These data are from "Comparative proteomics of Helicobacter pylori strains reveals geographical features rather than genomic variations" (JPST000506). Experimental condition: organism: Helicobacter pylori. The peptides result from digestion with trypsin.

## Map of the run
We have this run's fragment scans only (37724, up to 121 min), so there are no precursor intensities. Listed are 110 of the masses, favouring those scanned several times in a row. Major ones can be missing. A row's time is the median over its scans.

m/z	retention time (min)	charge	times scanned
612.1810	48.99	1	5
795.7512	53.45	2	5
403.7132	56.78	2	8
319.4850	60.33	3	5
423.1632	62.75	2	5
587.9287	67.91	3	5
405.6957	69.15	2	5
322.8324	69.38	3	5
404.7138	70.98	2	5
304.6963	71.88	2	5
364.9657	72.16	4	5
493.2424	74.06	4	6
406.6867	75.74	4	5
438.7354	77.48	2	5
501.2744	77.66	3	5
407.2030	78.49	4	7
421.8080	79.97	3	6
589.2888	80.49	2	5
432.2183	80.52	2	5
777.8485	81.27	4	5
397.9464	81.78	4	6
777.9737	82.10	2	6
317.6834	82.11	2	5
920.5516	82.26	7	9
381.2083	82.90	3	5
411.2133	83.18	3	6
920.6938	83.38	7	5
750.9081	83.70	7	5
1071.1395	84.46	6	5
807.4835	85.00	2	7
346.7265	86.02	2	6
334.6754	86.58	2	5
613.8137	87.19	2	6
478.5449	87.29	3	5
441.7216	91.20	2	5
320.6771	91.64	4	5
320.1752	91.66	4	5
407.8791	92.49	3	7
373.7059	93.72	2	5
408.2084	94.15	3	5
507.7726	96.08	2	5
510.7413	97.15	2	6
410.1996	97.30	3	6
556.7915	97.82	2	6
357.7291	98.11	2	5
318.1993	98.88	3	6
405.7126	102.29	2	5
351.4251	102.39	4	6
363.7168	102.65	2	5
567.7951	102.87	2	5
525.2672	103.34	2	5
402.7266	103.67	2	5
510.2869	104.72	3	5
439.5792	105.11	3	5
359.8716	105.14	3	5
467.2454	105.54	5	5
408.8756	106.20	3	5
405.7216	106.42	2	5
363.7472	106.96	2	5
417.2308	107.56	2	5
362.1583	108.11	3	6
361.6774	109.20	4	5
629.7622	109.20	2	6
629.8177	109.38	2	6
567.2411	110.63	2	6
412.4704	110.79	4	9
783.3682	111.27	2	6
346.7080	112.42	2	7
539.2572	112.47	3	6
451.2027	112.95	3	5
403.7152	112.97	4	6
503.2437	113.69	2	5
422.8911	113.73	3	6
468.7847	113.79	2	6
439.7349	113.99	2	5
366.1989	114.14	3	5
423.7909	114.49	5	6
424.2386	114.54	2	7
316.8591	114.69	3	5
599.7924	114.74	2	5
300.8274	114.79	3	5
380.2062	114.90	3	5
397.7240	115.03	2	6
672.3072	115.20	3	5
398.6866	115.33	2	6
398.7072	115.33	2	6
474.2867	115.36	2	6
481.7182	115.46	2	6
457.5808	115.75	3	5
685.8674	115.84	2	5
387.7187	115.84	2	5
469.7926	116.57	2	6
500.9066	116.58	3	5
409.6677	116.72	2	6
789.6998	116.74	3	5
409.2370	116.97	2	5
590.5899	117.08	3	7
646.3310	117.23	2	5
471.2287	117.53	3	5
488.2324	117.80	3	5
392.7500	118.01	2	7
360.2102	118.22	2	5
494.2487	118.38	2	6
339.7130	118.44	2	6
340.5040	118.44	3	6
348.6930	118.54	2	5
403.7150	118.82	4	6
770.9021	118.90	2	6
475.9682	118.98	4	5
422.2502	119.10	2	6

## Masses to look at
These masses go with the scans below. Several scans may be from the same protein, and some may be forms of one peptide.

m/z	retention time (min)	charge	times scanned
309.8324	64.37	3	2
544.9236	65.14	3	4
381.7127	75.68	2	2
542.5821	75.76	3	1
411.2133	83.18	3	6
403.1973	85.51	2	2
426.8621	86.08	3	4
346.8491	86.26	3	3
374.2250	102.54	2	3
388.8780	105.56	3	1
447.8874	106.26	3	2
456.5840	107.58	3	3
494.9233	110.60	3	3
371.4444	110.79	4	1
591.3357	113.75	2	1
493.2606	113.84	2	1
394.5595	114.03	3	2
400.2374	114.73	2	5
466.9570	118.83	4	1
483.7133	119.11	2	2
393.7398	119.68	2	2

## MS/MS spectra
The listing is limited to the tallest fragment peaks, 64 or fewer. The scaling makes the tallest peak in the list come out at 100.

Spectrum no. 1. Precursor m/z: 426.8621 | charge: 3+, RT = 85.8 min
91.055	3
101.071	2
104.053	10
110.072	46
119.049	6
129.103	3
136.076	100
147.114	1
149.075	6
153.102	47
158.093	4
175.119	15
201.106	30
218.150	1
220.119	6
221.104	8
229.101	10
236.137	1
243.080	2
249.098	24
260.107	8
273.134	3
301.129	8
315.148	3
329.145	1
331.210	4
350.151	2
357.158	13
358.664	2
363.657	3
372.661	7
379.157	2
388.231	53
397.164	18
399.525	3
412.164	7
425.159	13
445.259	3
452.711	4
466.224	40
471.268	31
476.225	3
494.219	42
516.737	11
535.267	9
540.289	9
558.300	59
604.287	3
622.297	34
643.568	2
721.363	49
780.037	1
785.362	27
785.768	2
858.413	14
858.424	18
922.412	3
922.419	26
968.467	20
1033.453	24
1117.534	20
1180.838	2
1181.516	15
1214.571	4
Interpreted peaks: 101.071 Imm-Q, 104.053 Imm-M, 110.072 Imm-H, 136.076 Imm-Y, 158.093 y1-NH3, 175.119 y1, 201.106 a2, 229.101 b2, 260.107 int. MQ, 273.134 int. HY-CO, 301.129 int. HY, 329.145 b5 2+, 331.210 y3, 357.158 b3, 363.657 b6-H2O 2+, 372.661 b6 2+, 388.231 y4, 397.164 int. MQH, 452.711 y8-H2O 2+, 466.224 a4, 471.268 y5-CH4SO, 494.219 b4, 516.737 y9-H2O 2+, 535.267 y5, 558.300 y6-CH4SO, 604.287 y6-H2O, 622.297 y6, 721.363 y7-CH4SO, 785.362 y7, 858.424 y8-CH4SO, 922.419 y8, 1033.453 y9-NH3, 1181.516 y10
Leading candidate: PMQHYSM[+15.9949]GGVR
How sure: 99%
From: Fumarate reductase flavoprotein subunit (frdA, O06913)

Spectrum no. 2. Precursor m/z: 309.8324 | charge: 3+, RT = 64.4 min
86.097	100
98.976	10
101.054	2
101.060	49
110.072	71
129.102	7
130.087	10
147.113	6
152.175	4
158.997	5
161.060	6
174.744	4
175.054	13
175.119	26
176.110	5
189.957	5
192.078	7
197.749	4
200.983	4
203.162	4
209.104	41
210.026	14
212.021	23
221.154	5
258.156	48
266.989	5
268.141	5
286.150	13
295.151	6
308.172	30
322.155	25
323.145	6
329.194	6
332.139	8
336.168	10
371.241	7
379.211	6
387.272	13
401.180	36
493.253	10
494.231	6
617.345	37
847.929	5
Interpreted peaks: 86.097 Imm-L/I, 110.072 Imm-H, 175.119 y1, 209.104 b2, 258.156 y2-CH4SO, 308.172 b3, 322.155 y2, 371.241 y3-CH4SO, 379.211 b4, 493.253 b5
Leading candidate: AHVANIM[+15.9949]R
How sure: 99%
From: ParB/RepB/Spo0J family partition protein (F7218_06275, A0A1Q2Q781)

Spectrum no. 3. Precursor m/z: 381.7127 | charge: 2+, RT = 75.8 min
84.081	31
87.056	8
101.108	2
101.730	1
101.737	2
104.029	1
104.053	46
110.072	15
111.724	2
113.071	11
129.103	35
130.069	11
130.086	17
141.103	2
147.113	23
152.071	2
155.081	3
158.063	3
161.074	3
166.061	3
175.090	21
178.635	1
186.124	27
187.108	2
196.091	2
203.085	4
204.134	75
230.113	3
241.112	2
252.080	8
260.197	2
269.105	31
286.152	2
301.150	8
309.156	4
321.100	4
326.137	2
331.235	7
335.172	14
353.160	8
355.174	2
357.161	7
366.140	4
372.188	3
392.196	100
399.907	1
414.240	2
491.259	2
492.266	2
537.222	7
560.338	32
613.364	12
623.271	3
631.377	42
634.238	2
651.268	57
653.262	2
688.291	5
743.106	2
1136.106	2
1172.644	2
Interpreted peaks: 84.081 Imm-K-NH3, 101.108 Imm-K, 104.053 Imm-M, 129.103 y1-H2O, 130.086 y1-NH3, 147.113 y1, 175.090 a2, 203.085 b2, 260.197 y2, 301.150 int. ATQ, 331.235 y3, 372.188 int. ATQA, 560.338 y5, 613.364 y6-H2O, 631.377 y6
Leading candidate: MATQALK
How sure: 75%
Lower-ranked matches: something unlisted (25%)
From: Beta-lactamase (hcpD, A0A438ZKQ8), if the peptide is right

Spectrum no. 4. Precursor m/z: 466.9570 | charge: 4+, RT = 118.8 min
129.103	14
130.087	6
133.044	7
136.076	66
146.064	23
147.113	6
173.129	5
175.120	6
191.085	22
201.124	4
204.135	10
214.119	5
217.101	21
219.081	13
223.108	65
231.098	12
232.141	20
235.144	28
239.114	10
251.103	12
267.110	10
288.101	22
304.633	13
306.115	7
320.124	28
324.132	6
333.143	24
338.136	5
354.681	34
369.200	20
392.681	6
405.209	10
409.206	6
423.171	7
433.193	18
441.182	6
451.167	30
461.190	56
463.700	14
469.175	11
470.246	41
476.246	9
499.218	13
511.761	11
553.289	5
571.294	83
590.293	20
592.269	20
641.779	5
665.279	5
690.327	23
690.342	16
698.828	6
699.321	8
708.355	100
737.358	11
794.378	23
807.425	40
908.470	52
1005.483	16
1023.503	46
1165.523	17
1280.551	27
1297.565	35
Interpreted peaks: 133.044 Imm-C(cam), 136.076 Imm-Y, 173.129 int. TV-CO, 175.120 y1, 191.085 a2, 201.124 int. TV, 214.119 int. VN, 219.081 b2, 223.108 int. SY-CO, 232.141 y2, 239.114 int. HT, 251.103 int. SY, 288.101 b3-H2O, 306.115 b3, 320.124 int. SSY-H2O, 338.136 int. SSY, 354.681 y6 2+, 369.200 y3, 433.193 y11 3+, 441.182 a4, 451.167 b4-H2O, 469.175 b4, 470.246 y4, 553.289 y5-H2O, 571.294 y5, 592.269 y10 2+, 690.342 y6-H2O, 698.828 y12 2+, 708.355 y6, 807.425 y7, 908.470 y8, 1005.483 y9-H2O, 1023.503 y9, 1165.523 y10-H2O, 1280.551 y11-NH3, 1297.565 y11
Leading candidate: MSSYVNC[+57.0215]N[+0.9840]TVHTTHGR
How sure: 85%
Lower-ranked matches: MSSYVN[+0.9840]C[+57.0215]NTVHTTHGR (15%)
The fragments leave the site open.
From: OorB subunit of 2-oxoglutarate:acceptor oxidoreductase (oorB, O68229)

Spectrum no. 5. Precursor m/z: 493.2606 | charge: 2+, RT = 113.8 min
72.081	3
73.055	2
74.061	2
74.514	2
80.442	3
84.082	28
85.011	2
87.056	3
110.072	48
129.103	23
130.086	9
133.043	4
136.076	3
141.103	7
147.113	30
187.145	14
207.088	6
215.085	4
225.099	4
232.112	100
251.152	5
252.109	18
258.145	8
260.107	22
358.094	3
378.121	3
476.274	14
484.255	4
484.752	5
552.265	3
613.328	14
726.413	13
Interpreted peaks: 72.081 Imm-V, 84.082 Imm-K-NH3, 110.072 Imm-H, 129.103 y1-H2O, 130.086 y1-NH3, 133.043 a1, 147.113 y1, 207.088 int. HS-H2O, 225.099 int. HS, 232.112 a2, 251.152 int. IH, 258.145 y2-H2O, 260.107 b2, 476.274 y4, 484.255 precursor-H2O 2+, 484.752 precursor-NH3 2+, 613.328 y5, 726.413 y6
Leading candidate: C[+57.0215]VIHSLEK
How sure: 98%
From: Phenylalanine--tRNA ligase beta subunit (pheT, P56145)

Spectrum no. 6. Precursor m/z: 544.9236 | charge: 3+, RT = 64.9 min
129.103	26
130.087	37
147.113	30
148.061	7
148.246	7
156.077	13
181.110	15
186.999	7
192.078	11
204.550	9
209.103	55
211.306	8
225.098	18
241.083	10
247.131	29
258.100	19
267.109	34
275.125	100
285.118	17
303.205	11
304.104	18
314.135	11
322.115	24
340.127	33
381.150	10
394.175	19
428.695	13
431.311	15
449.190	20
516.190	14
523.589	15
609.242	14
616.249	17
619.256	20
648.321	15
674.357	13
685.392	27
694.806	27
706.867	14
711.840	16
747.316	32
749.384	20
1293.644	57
Interpreted peaks: 129.103 y1-H2O, 130.087 y1-NH3, 147.113 y1, 303.205 y3, 322.115 b3-H2O, 340.127 b3, 523.589 precursor-CH4SO 3+, 609.242 b11 2+, 619.256 b6, 674.357 y6-H2O, 685.392 y7-CH4SO, 747.316 b7, 749.384 y7, 1293.644 y12
Leading candidate: DSHHAAQHGM[+15.9949]ELGVK
How sure: 99%
From: HopQ (hopQ, Q3KRW5)

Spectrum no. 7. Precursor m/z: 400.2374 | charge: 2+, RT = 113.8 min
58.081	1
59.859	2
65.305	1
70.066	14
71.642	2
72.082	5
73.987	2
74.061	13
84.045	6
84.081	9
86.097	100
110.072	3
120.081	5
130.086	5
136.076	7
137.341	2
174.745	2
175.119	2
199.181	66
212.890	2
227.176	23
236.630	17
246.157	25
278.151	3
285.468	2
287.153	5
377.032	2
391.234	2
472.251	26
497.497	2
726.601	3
Interpreted peaks: 70.066 Imm-P, 74.061 Imm-T, 84.045 Imm-E-H2O, 86.097 Imm-L/I, 175.119 y1, 199.181 a2, 227.176 b2, 236.630 y4 2+, 246.157 y2, 278.151 y5-H2O 2+, 287.153 y5 2+, 391.234 precursor-H2O 2+, 472.251 y4
Leading candidate: LLTPEAR
How sure: 70%
Lower-ranked matches: something unlisted (30%)
From: Cag pathogenicity island protein (HP0527, Q75XH1), if the peptide is right

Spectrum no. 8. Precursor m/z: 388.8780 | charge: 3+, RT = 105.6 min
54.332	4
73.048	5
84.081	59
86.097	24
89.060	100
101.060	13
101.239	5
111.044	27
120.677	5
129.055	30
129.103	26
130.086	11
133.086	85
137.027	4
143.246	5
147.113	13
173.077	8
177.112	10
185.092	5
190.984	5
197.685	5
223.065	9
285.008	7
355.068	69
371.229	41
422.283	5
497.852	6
Interpreted peaks: no assignments
Leading candidate: unassigned

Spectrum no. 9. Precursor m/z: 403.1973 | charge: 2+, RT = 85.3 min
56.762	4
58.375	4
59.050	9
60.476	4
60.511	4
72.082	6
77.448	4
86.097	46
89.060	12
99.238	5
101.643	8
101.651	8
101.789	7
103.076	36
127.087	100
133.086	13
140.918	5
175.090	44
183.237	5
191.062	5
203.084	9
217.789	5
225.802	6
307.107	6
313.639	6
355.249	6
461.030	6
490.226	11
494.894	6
Interpreted peaks: 86.097 Imm-L/I, 175.090 a2, 203.084 b2, 490.226 y4
Leading candidate: AMIAERD
How sure: 80%
Lower-ranked matches: something unlisted (20%)
From: 3-hydroxyacyl-[acyl-carrier-protein] dehydratase FabZ (fabZ, O25928), if the peptide is right

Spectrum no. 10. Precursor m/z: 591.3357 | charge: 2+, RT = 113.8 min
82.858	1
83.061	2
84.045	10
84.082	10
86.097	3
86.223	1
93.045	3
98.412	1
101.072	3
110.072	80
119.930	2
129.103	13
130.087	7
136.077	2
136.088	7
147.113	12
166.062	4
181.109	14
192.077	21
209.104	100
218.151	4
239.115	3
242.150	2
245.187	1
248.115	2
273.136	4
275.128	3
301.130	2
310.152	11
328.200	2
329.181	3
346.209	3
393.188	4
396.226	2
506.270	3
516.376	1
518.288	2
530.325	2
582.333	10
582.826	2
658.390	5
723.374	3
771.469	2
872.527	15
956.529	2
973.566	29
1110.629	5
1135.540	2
Interpreted peaks: 84.045 Imm-Q-NH3, 84.082 Imm-K-NH3, 86.097 Imm-L/I, 101.072 Imm-Q, 110.072 Imm-H, 129.103 y1-H2O, 130.087 y1-NH3, 147.113 y1, 181.109 a2, 209.104 b2, 218.151 y2, 239.115 int. HT, 242.150 int. IQ, 310.152 b3, 328.200 y3-H2O, 329.181 y3-NH3, 346.209 y3, 393.188 b4-H2O, 506.270 b5-H2O, 518.288 b10 2+, 530.325 y5, 582.333 precursor-H2O 2+, 582.826 precursor-NH3 2+, 658.390 y6, 723.374 b7, 771.469 y7, 872.527 y8, 956.529 y9-NH3, 973.566 y9, 1110.629 y10
Leading candidate: AHTTIQALQAK
How sure: 99%
From: Ribbon-helix-helix protein CopG domain-containing protein (B0X41_04900, A0AB36KF63)

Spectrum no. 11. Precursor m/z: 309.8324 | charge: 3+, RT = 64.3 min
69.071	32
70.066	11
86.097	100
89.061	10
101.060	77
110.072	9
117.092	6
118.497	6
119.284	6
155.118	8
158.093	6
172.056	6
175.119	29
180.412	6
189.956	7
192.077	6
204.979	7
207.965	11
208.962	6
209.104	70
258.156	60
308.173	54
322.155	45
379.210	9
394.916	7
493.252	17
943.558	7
The same precursor as scan 2 and at about the same time. Recurring here: scan 2's b2, b3, b4, b5, y1 and y2.
Interpreted peaks: 86.097 Imm-L/I, 110.072 Imm-H, 158.093 y1-NH3, 175.119 y1, 209.104 b2, 258.156 y2-CH4SO, 308.173 b3, 322.155 y2, 379.210 b4, 493.252 b5
Leading candidate: AHVANIM[+15.9949]R
How sure: 99%
From: ParB/RepB/Spo0J family partition protein (F7218_06275, A0A1Q2Q781)

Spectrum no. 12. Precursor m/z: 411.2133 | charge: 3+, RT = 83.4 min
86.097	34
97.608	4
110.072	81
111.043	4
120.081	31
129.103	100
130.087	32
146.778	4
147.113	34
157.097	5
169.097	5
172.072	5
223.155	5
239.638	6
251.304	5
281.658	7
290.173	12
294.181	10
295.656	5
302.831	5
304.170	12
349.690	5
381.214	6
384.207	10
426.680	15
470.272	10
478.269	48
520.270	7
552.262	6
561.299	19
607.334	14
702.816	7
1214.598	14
Interpreted peaks: 86.097 Imm-L/I, 110.072 Imm-H, 120.081 Imm-F, 129.103 y1-H2O, 130.087 y1-NH3, 147.113 y1, 169.097 b2-NH3, 172.072 int. GN, 239.638 y4 2+, 294.181 y2, 295.656 b6-NH3 2+, 304.170 b6 2+, 381.214 y3, 470.272 b5, 478.269 y4, 520.270 y10-CH4SO 2+, 552.262 y10 2+, 607.334 b6
Leading candidate: KGNIGHM[+15.9949]PSFK
How sure: 99%
From: Cbb3-type cytochrome c oxidase subunit CcoP (ccoP, O87196)

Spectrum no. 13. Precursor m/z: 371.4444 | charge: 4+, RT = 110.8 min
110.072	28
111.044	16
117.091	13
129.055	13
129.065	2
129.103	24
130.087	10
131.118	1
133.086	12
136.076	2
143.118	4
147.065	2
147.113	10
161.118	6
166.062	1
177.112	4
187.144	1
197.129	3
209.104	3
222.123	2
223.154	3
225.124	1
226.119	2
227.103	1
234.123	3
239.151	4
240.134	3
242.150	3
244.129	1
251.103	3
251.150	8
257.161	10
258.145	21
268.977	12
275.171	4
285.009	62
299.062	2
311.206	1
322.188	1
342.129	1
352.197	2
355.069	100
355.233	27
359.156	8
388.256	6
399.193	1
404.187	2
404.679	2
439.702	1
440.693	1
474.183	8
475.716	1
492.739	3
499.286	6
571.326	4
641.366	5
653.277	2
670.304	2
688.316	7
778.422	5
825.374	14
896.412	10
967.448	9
Interpreted peaks: 110.072 Imm-H, 129.103 y1-H2O, 130.087 y1-NH3, 147.113 y1, 226.119 b2-H2O, 227.103 b2-NH3, 244.129 b2, 257.161 y2-H2O, 258.145 y2-NH3, 275.171 y2, 322.188 int. LHA, 342.129 b3-NH3, 352.197 int. TLH, 359.156 b3, 388.256 y3, 404.187 b7-H2O 2+, 404.679 b7-NH3 2+, 439.702 b8-H2O 2+, 474.183 b4, 475.716 b9-NH3 2+, 499.286 y4-NH3, 641.366 y6-NH3, 670.304 b6-H2O, 688.316 b6, 778.422 y7-NH3, 825.374 b7, 896.412 b8, 967.448 b9
Leading candidate: KDDDTLHAAQLQK
How sure: 99%
From: Cyclopropane fatty acid synthase (cfaS, A0AAW8XGQ5)

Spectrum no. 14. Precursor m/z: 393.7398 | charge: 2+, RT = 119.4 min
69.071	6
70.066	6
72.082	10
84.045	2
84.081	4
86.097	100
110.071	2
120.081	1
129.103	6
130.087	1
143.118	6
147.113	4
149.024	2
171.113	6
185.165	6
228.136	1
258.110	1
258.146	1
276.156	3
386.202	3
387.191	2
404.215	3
Interpreted peaks: 72.082 Imm-V, 84.045 Imm-E-H2O, 84.081 Imm-K-NH3, 86.097 Imm-L/I, 129.103 y1-H2O, 130.087 y1-NH3, 143.118 a2, 147.113 y1, 171.113 b2, 228.136 int. VQ, 258.110 int. QE, 258.146 y2-H2O, 276.156 y2, 386.202 y3-H2O, 387.191 y3-NH3, 404.215 y3
Leading candidate: IGLVQEK
How sure: 95%
From: Cysteine--tRNA ligase (cysS, P41259)

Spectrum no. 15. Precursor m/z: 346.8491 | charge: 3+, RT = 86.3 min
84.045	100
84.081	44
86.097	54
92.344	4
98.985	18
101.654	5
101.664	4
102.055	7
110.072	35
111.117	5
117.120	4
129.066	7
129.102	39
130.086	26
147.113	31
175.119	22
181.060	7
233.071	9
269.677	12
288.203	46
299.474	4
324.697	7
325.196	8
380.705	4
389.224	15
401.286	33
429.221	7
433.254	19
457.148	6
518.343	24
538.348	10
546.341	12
Interpreted peaks: 84.045 Imm-E-H2O, 86.097 Imm-L/I, 102.055 a1, 110.072 Imm-H, 175.119 y1, 269.677 y4 2+, 288.203 y2, 325.196 y5-NH3 2+, 389.224 y6-H2O 2+, 401.286 y3, 538.348 y4
Leading candidate: ENEQHILR
How sure: 95%
From: a variant or close relative of Ribosome maturation factor RimP (rimP, A0ABD7CBM7)

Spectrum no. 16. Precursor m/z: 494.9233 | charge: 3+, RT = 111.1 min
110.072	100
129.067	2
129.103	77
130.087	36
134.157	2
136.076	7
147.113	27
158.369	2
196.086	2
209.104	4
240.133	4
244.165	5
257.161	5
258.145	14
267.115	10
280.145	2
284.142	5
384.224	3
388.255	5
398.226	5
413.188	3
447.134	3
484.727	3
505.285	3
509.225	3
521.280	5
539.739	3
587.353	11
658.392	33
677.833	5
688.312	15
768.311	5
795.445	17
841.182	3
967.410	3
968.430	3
Same neutral mass as scan 13, in a different charge state and at about the same time. Shared peaks include that scan's b6, y1 and y3.
Interpreted peaks: 110.072 Imm-H, 129.103 y1-H2O, 130.087 y1-NH3, 147.113 y1, 209.104 int. HA, 257.161 y2-H2O, 258.145 y2-NH3, 384.224 int. AAQL, 388.255 y3, 398.226 y7 2+, 413.188 b7 2+, 447.134 int. DDDT, 505.285 y9 2+, 539.739 b10-NH3 2+, 587.353 y5, 658.392 y6, 677.833 y12 2+, 688.312 b6, 795.445 y7
Leading candidate: KDDDTLHAAQLQK
How sure: 99%
From: Cyclopropane fatty acid synthase (cfaS, A0AAW8XGQ5)

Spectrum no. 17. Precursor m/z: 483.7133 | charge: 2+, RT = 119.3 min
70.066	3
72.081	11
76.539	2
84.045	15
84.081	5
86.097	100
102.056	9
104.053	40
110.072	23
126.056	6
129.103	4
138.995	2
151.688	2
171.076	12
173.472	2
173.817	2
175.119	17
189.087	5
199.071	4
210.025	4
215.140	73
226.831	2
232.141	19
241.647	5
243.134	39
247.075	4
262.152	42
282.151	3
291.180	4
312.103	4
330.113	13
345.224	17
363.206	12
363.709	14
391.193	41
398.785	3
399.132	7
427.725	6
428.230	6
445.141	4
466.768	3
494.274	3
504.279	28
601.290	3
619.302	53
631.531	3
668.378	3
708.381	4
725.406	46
Interpreted peaks: 84.045 Imm-E-H2O, 86.097 Imm-L/I, 102.056 a1, 104.053 Imm-M, 175.119 y1, 189.087 a2, 199.071 b2-H2O, 215.140 int. LE-CO, 243.134 int. LE, 247.075 int. MD, 262.152 y2, 330.113 b3-H2O, 391.193 y3, 445.141 b4-H2O, 504.279 y4, 601.290 y5-H2O, 619.302 y5
Leading candidate: ESMDLESR
How sure: 99%
From: Alanine dehydrogenase 1 (EGM89_02965, A0AB74KME4)

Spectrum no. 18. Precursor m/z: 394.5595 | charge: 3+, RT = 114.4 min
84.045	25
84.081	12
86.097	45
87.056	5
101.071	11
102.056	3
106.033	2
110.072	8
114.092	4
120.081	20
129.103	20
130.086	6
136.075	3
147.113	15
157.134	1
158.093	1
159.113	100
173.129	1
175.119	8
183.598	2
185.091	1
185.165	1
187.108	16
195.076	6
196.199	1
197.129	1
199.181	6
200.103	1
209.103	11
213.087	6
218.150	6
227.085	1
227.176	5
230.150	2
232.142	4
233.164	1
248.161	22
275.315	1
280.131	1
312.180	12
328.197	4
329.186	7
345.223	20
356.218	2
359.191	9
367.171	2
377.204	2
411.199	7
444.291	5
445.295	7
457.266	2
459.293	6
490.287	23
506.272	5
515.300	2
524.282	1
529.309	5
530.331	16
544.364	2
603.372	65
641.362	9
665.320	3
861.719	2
The same neutral mass as scan 10, in a different charge state. Shared peaks include that scan's b2, y1, y2 and y5.
Interpreted peaks: 84.045 Imm-Q-NH3, 84.081 Imm-K-NH3, 86.097 Imm-L/I, 101.071 Imm-Q, 110.072 Imm-H, 129.103 y1-H2O, 130.086 y1-NH3, 147.113 y1, 209.103 b2, 218.150 y2, 230.150 y4 2+, 328.197 y3-H2O, 329.186 y3-NH3, 411.199 b4, 459.293 y4, 506.272 b5-H2O, 524.282 b5, 530.331 y5, 641.362 y6-NH3
Leading candidate: AHTTIQALQAK
How sure: 99%
From: Ribbon-helix-helix protein CopG domain-containing protein (B0X41_04900, A0AB36KF63)

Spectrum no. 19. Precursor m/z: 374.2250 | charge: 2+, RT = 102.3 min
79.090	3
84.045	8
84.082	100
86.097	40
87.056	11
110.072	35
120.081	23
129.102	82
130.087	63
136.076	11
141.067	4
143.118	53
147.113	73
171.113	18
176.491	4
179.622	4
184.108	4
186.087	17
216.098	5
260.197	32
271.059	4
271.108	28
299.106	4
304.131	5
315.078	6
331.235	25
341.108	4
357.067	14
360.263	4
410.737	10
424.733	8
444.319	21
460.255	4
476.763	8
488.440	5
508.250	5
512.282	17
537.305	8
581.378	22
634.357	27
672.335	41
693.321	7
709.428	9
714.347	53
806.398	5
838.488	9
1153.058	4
Interpreted peaks: 84.082 Imm-K-NH3, 86.097 Imm-L/I, 129.102 y1-H2O, 130.087 y1-NH3, 147.113 y1, 260.197 y2, 304.131 b3, 331.235 y3, 444.319 y4
Leading candidate: TMALALK
How sure: 95%
From: Anthranilate phosphoribosyltransferase (trpD, P56737)

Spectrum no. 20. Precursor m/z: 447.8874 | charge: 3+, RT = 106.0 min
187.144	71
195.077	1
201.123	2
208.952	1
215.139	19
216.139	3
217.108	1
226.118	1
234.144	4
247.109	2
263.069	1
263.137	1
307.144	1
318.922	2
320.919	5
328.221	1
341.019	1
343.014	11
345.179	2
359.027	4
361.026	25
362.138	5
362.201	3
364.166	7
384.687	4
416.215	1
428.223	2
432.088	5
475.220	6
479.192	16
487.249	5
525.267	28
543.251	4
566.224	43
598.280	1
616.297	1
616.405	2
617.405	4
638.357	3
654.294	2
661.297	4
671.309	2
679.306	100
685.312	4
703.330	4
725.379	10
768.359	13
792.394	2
Interpreted peaks: 234.144 y2, 247.109 b2, 362.138 b3, 384.687 y7 2+, 428.223 y4, 475.220 b4, 543.251 y5, 598.280 b11 2+, 654.294 y6-NH3, 671.309 y6, 768.359 y7
Leading candidate: VM[+15.9949]DIVPQN[+0.9840]GHSK
How sure: 90%
From: a variant or close relative of Cadmium, zinc and cobalt-transporting ATPase (cadA, Q59465)

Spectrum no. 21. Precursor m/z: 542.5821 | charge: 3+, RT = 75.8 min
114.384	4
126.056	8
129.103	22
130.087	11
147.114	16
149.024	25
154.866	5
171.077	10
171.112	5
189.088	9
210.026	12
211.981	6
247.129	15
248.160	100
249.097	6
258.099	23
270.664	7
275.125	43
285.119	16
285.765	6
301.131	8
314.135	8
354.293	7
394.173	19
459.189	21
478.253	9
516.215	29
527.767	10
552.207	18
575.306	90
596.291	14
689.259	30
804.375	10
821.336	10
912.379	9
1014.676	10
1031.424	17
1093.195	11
Interpreted peaks: 129.103 y1-H2O, 130.087 y1-NH3, 147.114 y1, 189.088 a2, 247.129 int. HH-CO, 248.160 y2, 275.125 int. HH, 394.173 y7-NH3 2+, 459.189 b8-H2O 2+, 478.253 y4, 516.215 b9-H2O 2+, 527.767 y9 2+, 552.207 b5-H2O, 575.306 y5, 596.291 y10 2+, 689.259 b6-H2O, 804.375 y7, 1031.424 b9-H2O
Leading candidate: ESSEHHLDNPTETK picked at isotope +2
How sure: 99%
From: Cag pathogenicity island protein (HP0527, Q75XH1)

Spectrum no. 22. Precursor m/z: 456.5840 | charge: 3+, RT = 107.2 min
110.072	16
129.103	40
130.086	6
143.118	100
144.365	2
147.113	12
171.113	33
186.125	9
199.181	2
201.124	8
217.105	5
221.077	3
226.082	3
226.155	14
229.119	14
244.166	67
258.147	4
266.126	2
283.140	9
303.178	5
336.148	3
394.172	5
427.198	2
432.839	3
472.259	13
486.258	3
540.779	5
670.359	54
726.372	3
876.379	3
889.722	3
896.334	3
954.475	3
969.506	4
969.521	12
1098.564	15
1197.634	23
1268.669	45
Interpreted peaks: 129.103 y1-H2O, 130.086 y1-NH3, 143.118 a2, 147.113 y1, 171.113 b2, 186.125 int. GK, 201.124 int. VE-CO, 226.155 y2-H2O, 229.119 int. VE, 244.166 y2, 472.259 y4, 540.779 y10-H2O 2+, 670.359 y6, 969.521 y9, 1098.564 y10, 1197.634 y11, 1268.669 y12
Leading candidate: VAVENGKPTPMPK
How sure: 99%
From: Protein VdlD (vdlD, P0A0Q7)

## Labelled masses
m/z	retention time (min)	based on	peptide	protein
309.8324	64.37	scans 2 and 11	AHVANIM[+15.9949]R	ParB/RepB/Spo0J family partition protein (A0A1Q2Q781)
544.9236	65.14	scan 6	DSHHAAQHGM[+15.9949]ELGVK	hopQ
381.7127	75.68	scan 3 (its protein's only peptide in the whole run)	MATQALK (uncertain)	hcpD, if the peptide is right (rests on one peptide)
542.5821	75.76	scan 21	ESSEHHLDNPTETK picked at isotope +2	Cag pathogenicity island protein (Q75XH1)
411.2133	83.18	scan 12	KGNIGHM[+15.9949]PSFK	ccoP
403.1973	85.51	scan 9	AMIAERD (uncertain)	fabZ, if the peptide is right
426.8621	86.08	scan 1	PMQHYSM[+15.9949]GGVR	frdA
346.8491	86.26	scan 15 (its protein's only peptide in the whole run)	ENEQHILR	a variant or close relative of rimP (rests on one peptide)
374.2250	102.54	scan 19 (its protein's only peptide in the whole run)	TMALALK	trpD (rests on one peptide)
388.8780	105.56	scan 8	unknown	-
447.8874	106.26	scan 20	VM[+15.9949]DIVPQN[+0.9840]GHSK	a variant or close relative of cadA
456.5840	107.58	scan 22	VAVENGKPTPMPK	vdlD
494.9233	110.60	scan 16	KDDDTLHAAQLQK	cfaS
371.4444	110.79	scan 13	KDDDTLHAAQLQK	cfaS
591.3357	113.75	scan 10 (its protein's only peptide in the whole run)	AHTTIQALQAK	Ribbon-helix-helix protein CopG domain-containing protein (A0AB36KF63) (rests on one peptide)
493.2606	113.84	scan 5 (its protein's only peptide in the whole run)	C[+57.0215]VIHSLEK	pheT (rests on one peptide)
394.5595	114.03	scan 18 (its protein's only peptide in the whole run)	AHTTIQALQAK	Ribbon-helix-helix protein CopG domain-containing protein (A0AB36KF63) (rests on one peptide)
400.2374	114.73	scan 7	LLTPEAR (uncertain)	Cag pathogenicity island protein (Q75XH1), if the peptide is right
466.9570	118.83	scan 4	MSSYVNC[+57.0215]N[+0.9840]TVHTTHGR (site uncertain)	oorB
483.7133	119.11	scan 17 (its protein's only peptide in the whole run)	ESMDLESR	Alanine dehydrogenase 1 (A0AB74KME4) (rests on one peptide)
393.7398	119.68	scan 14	IGLVQEK	cysS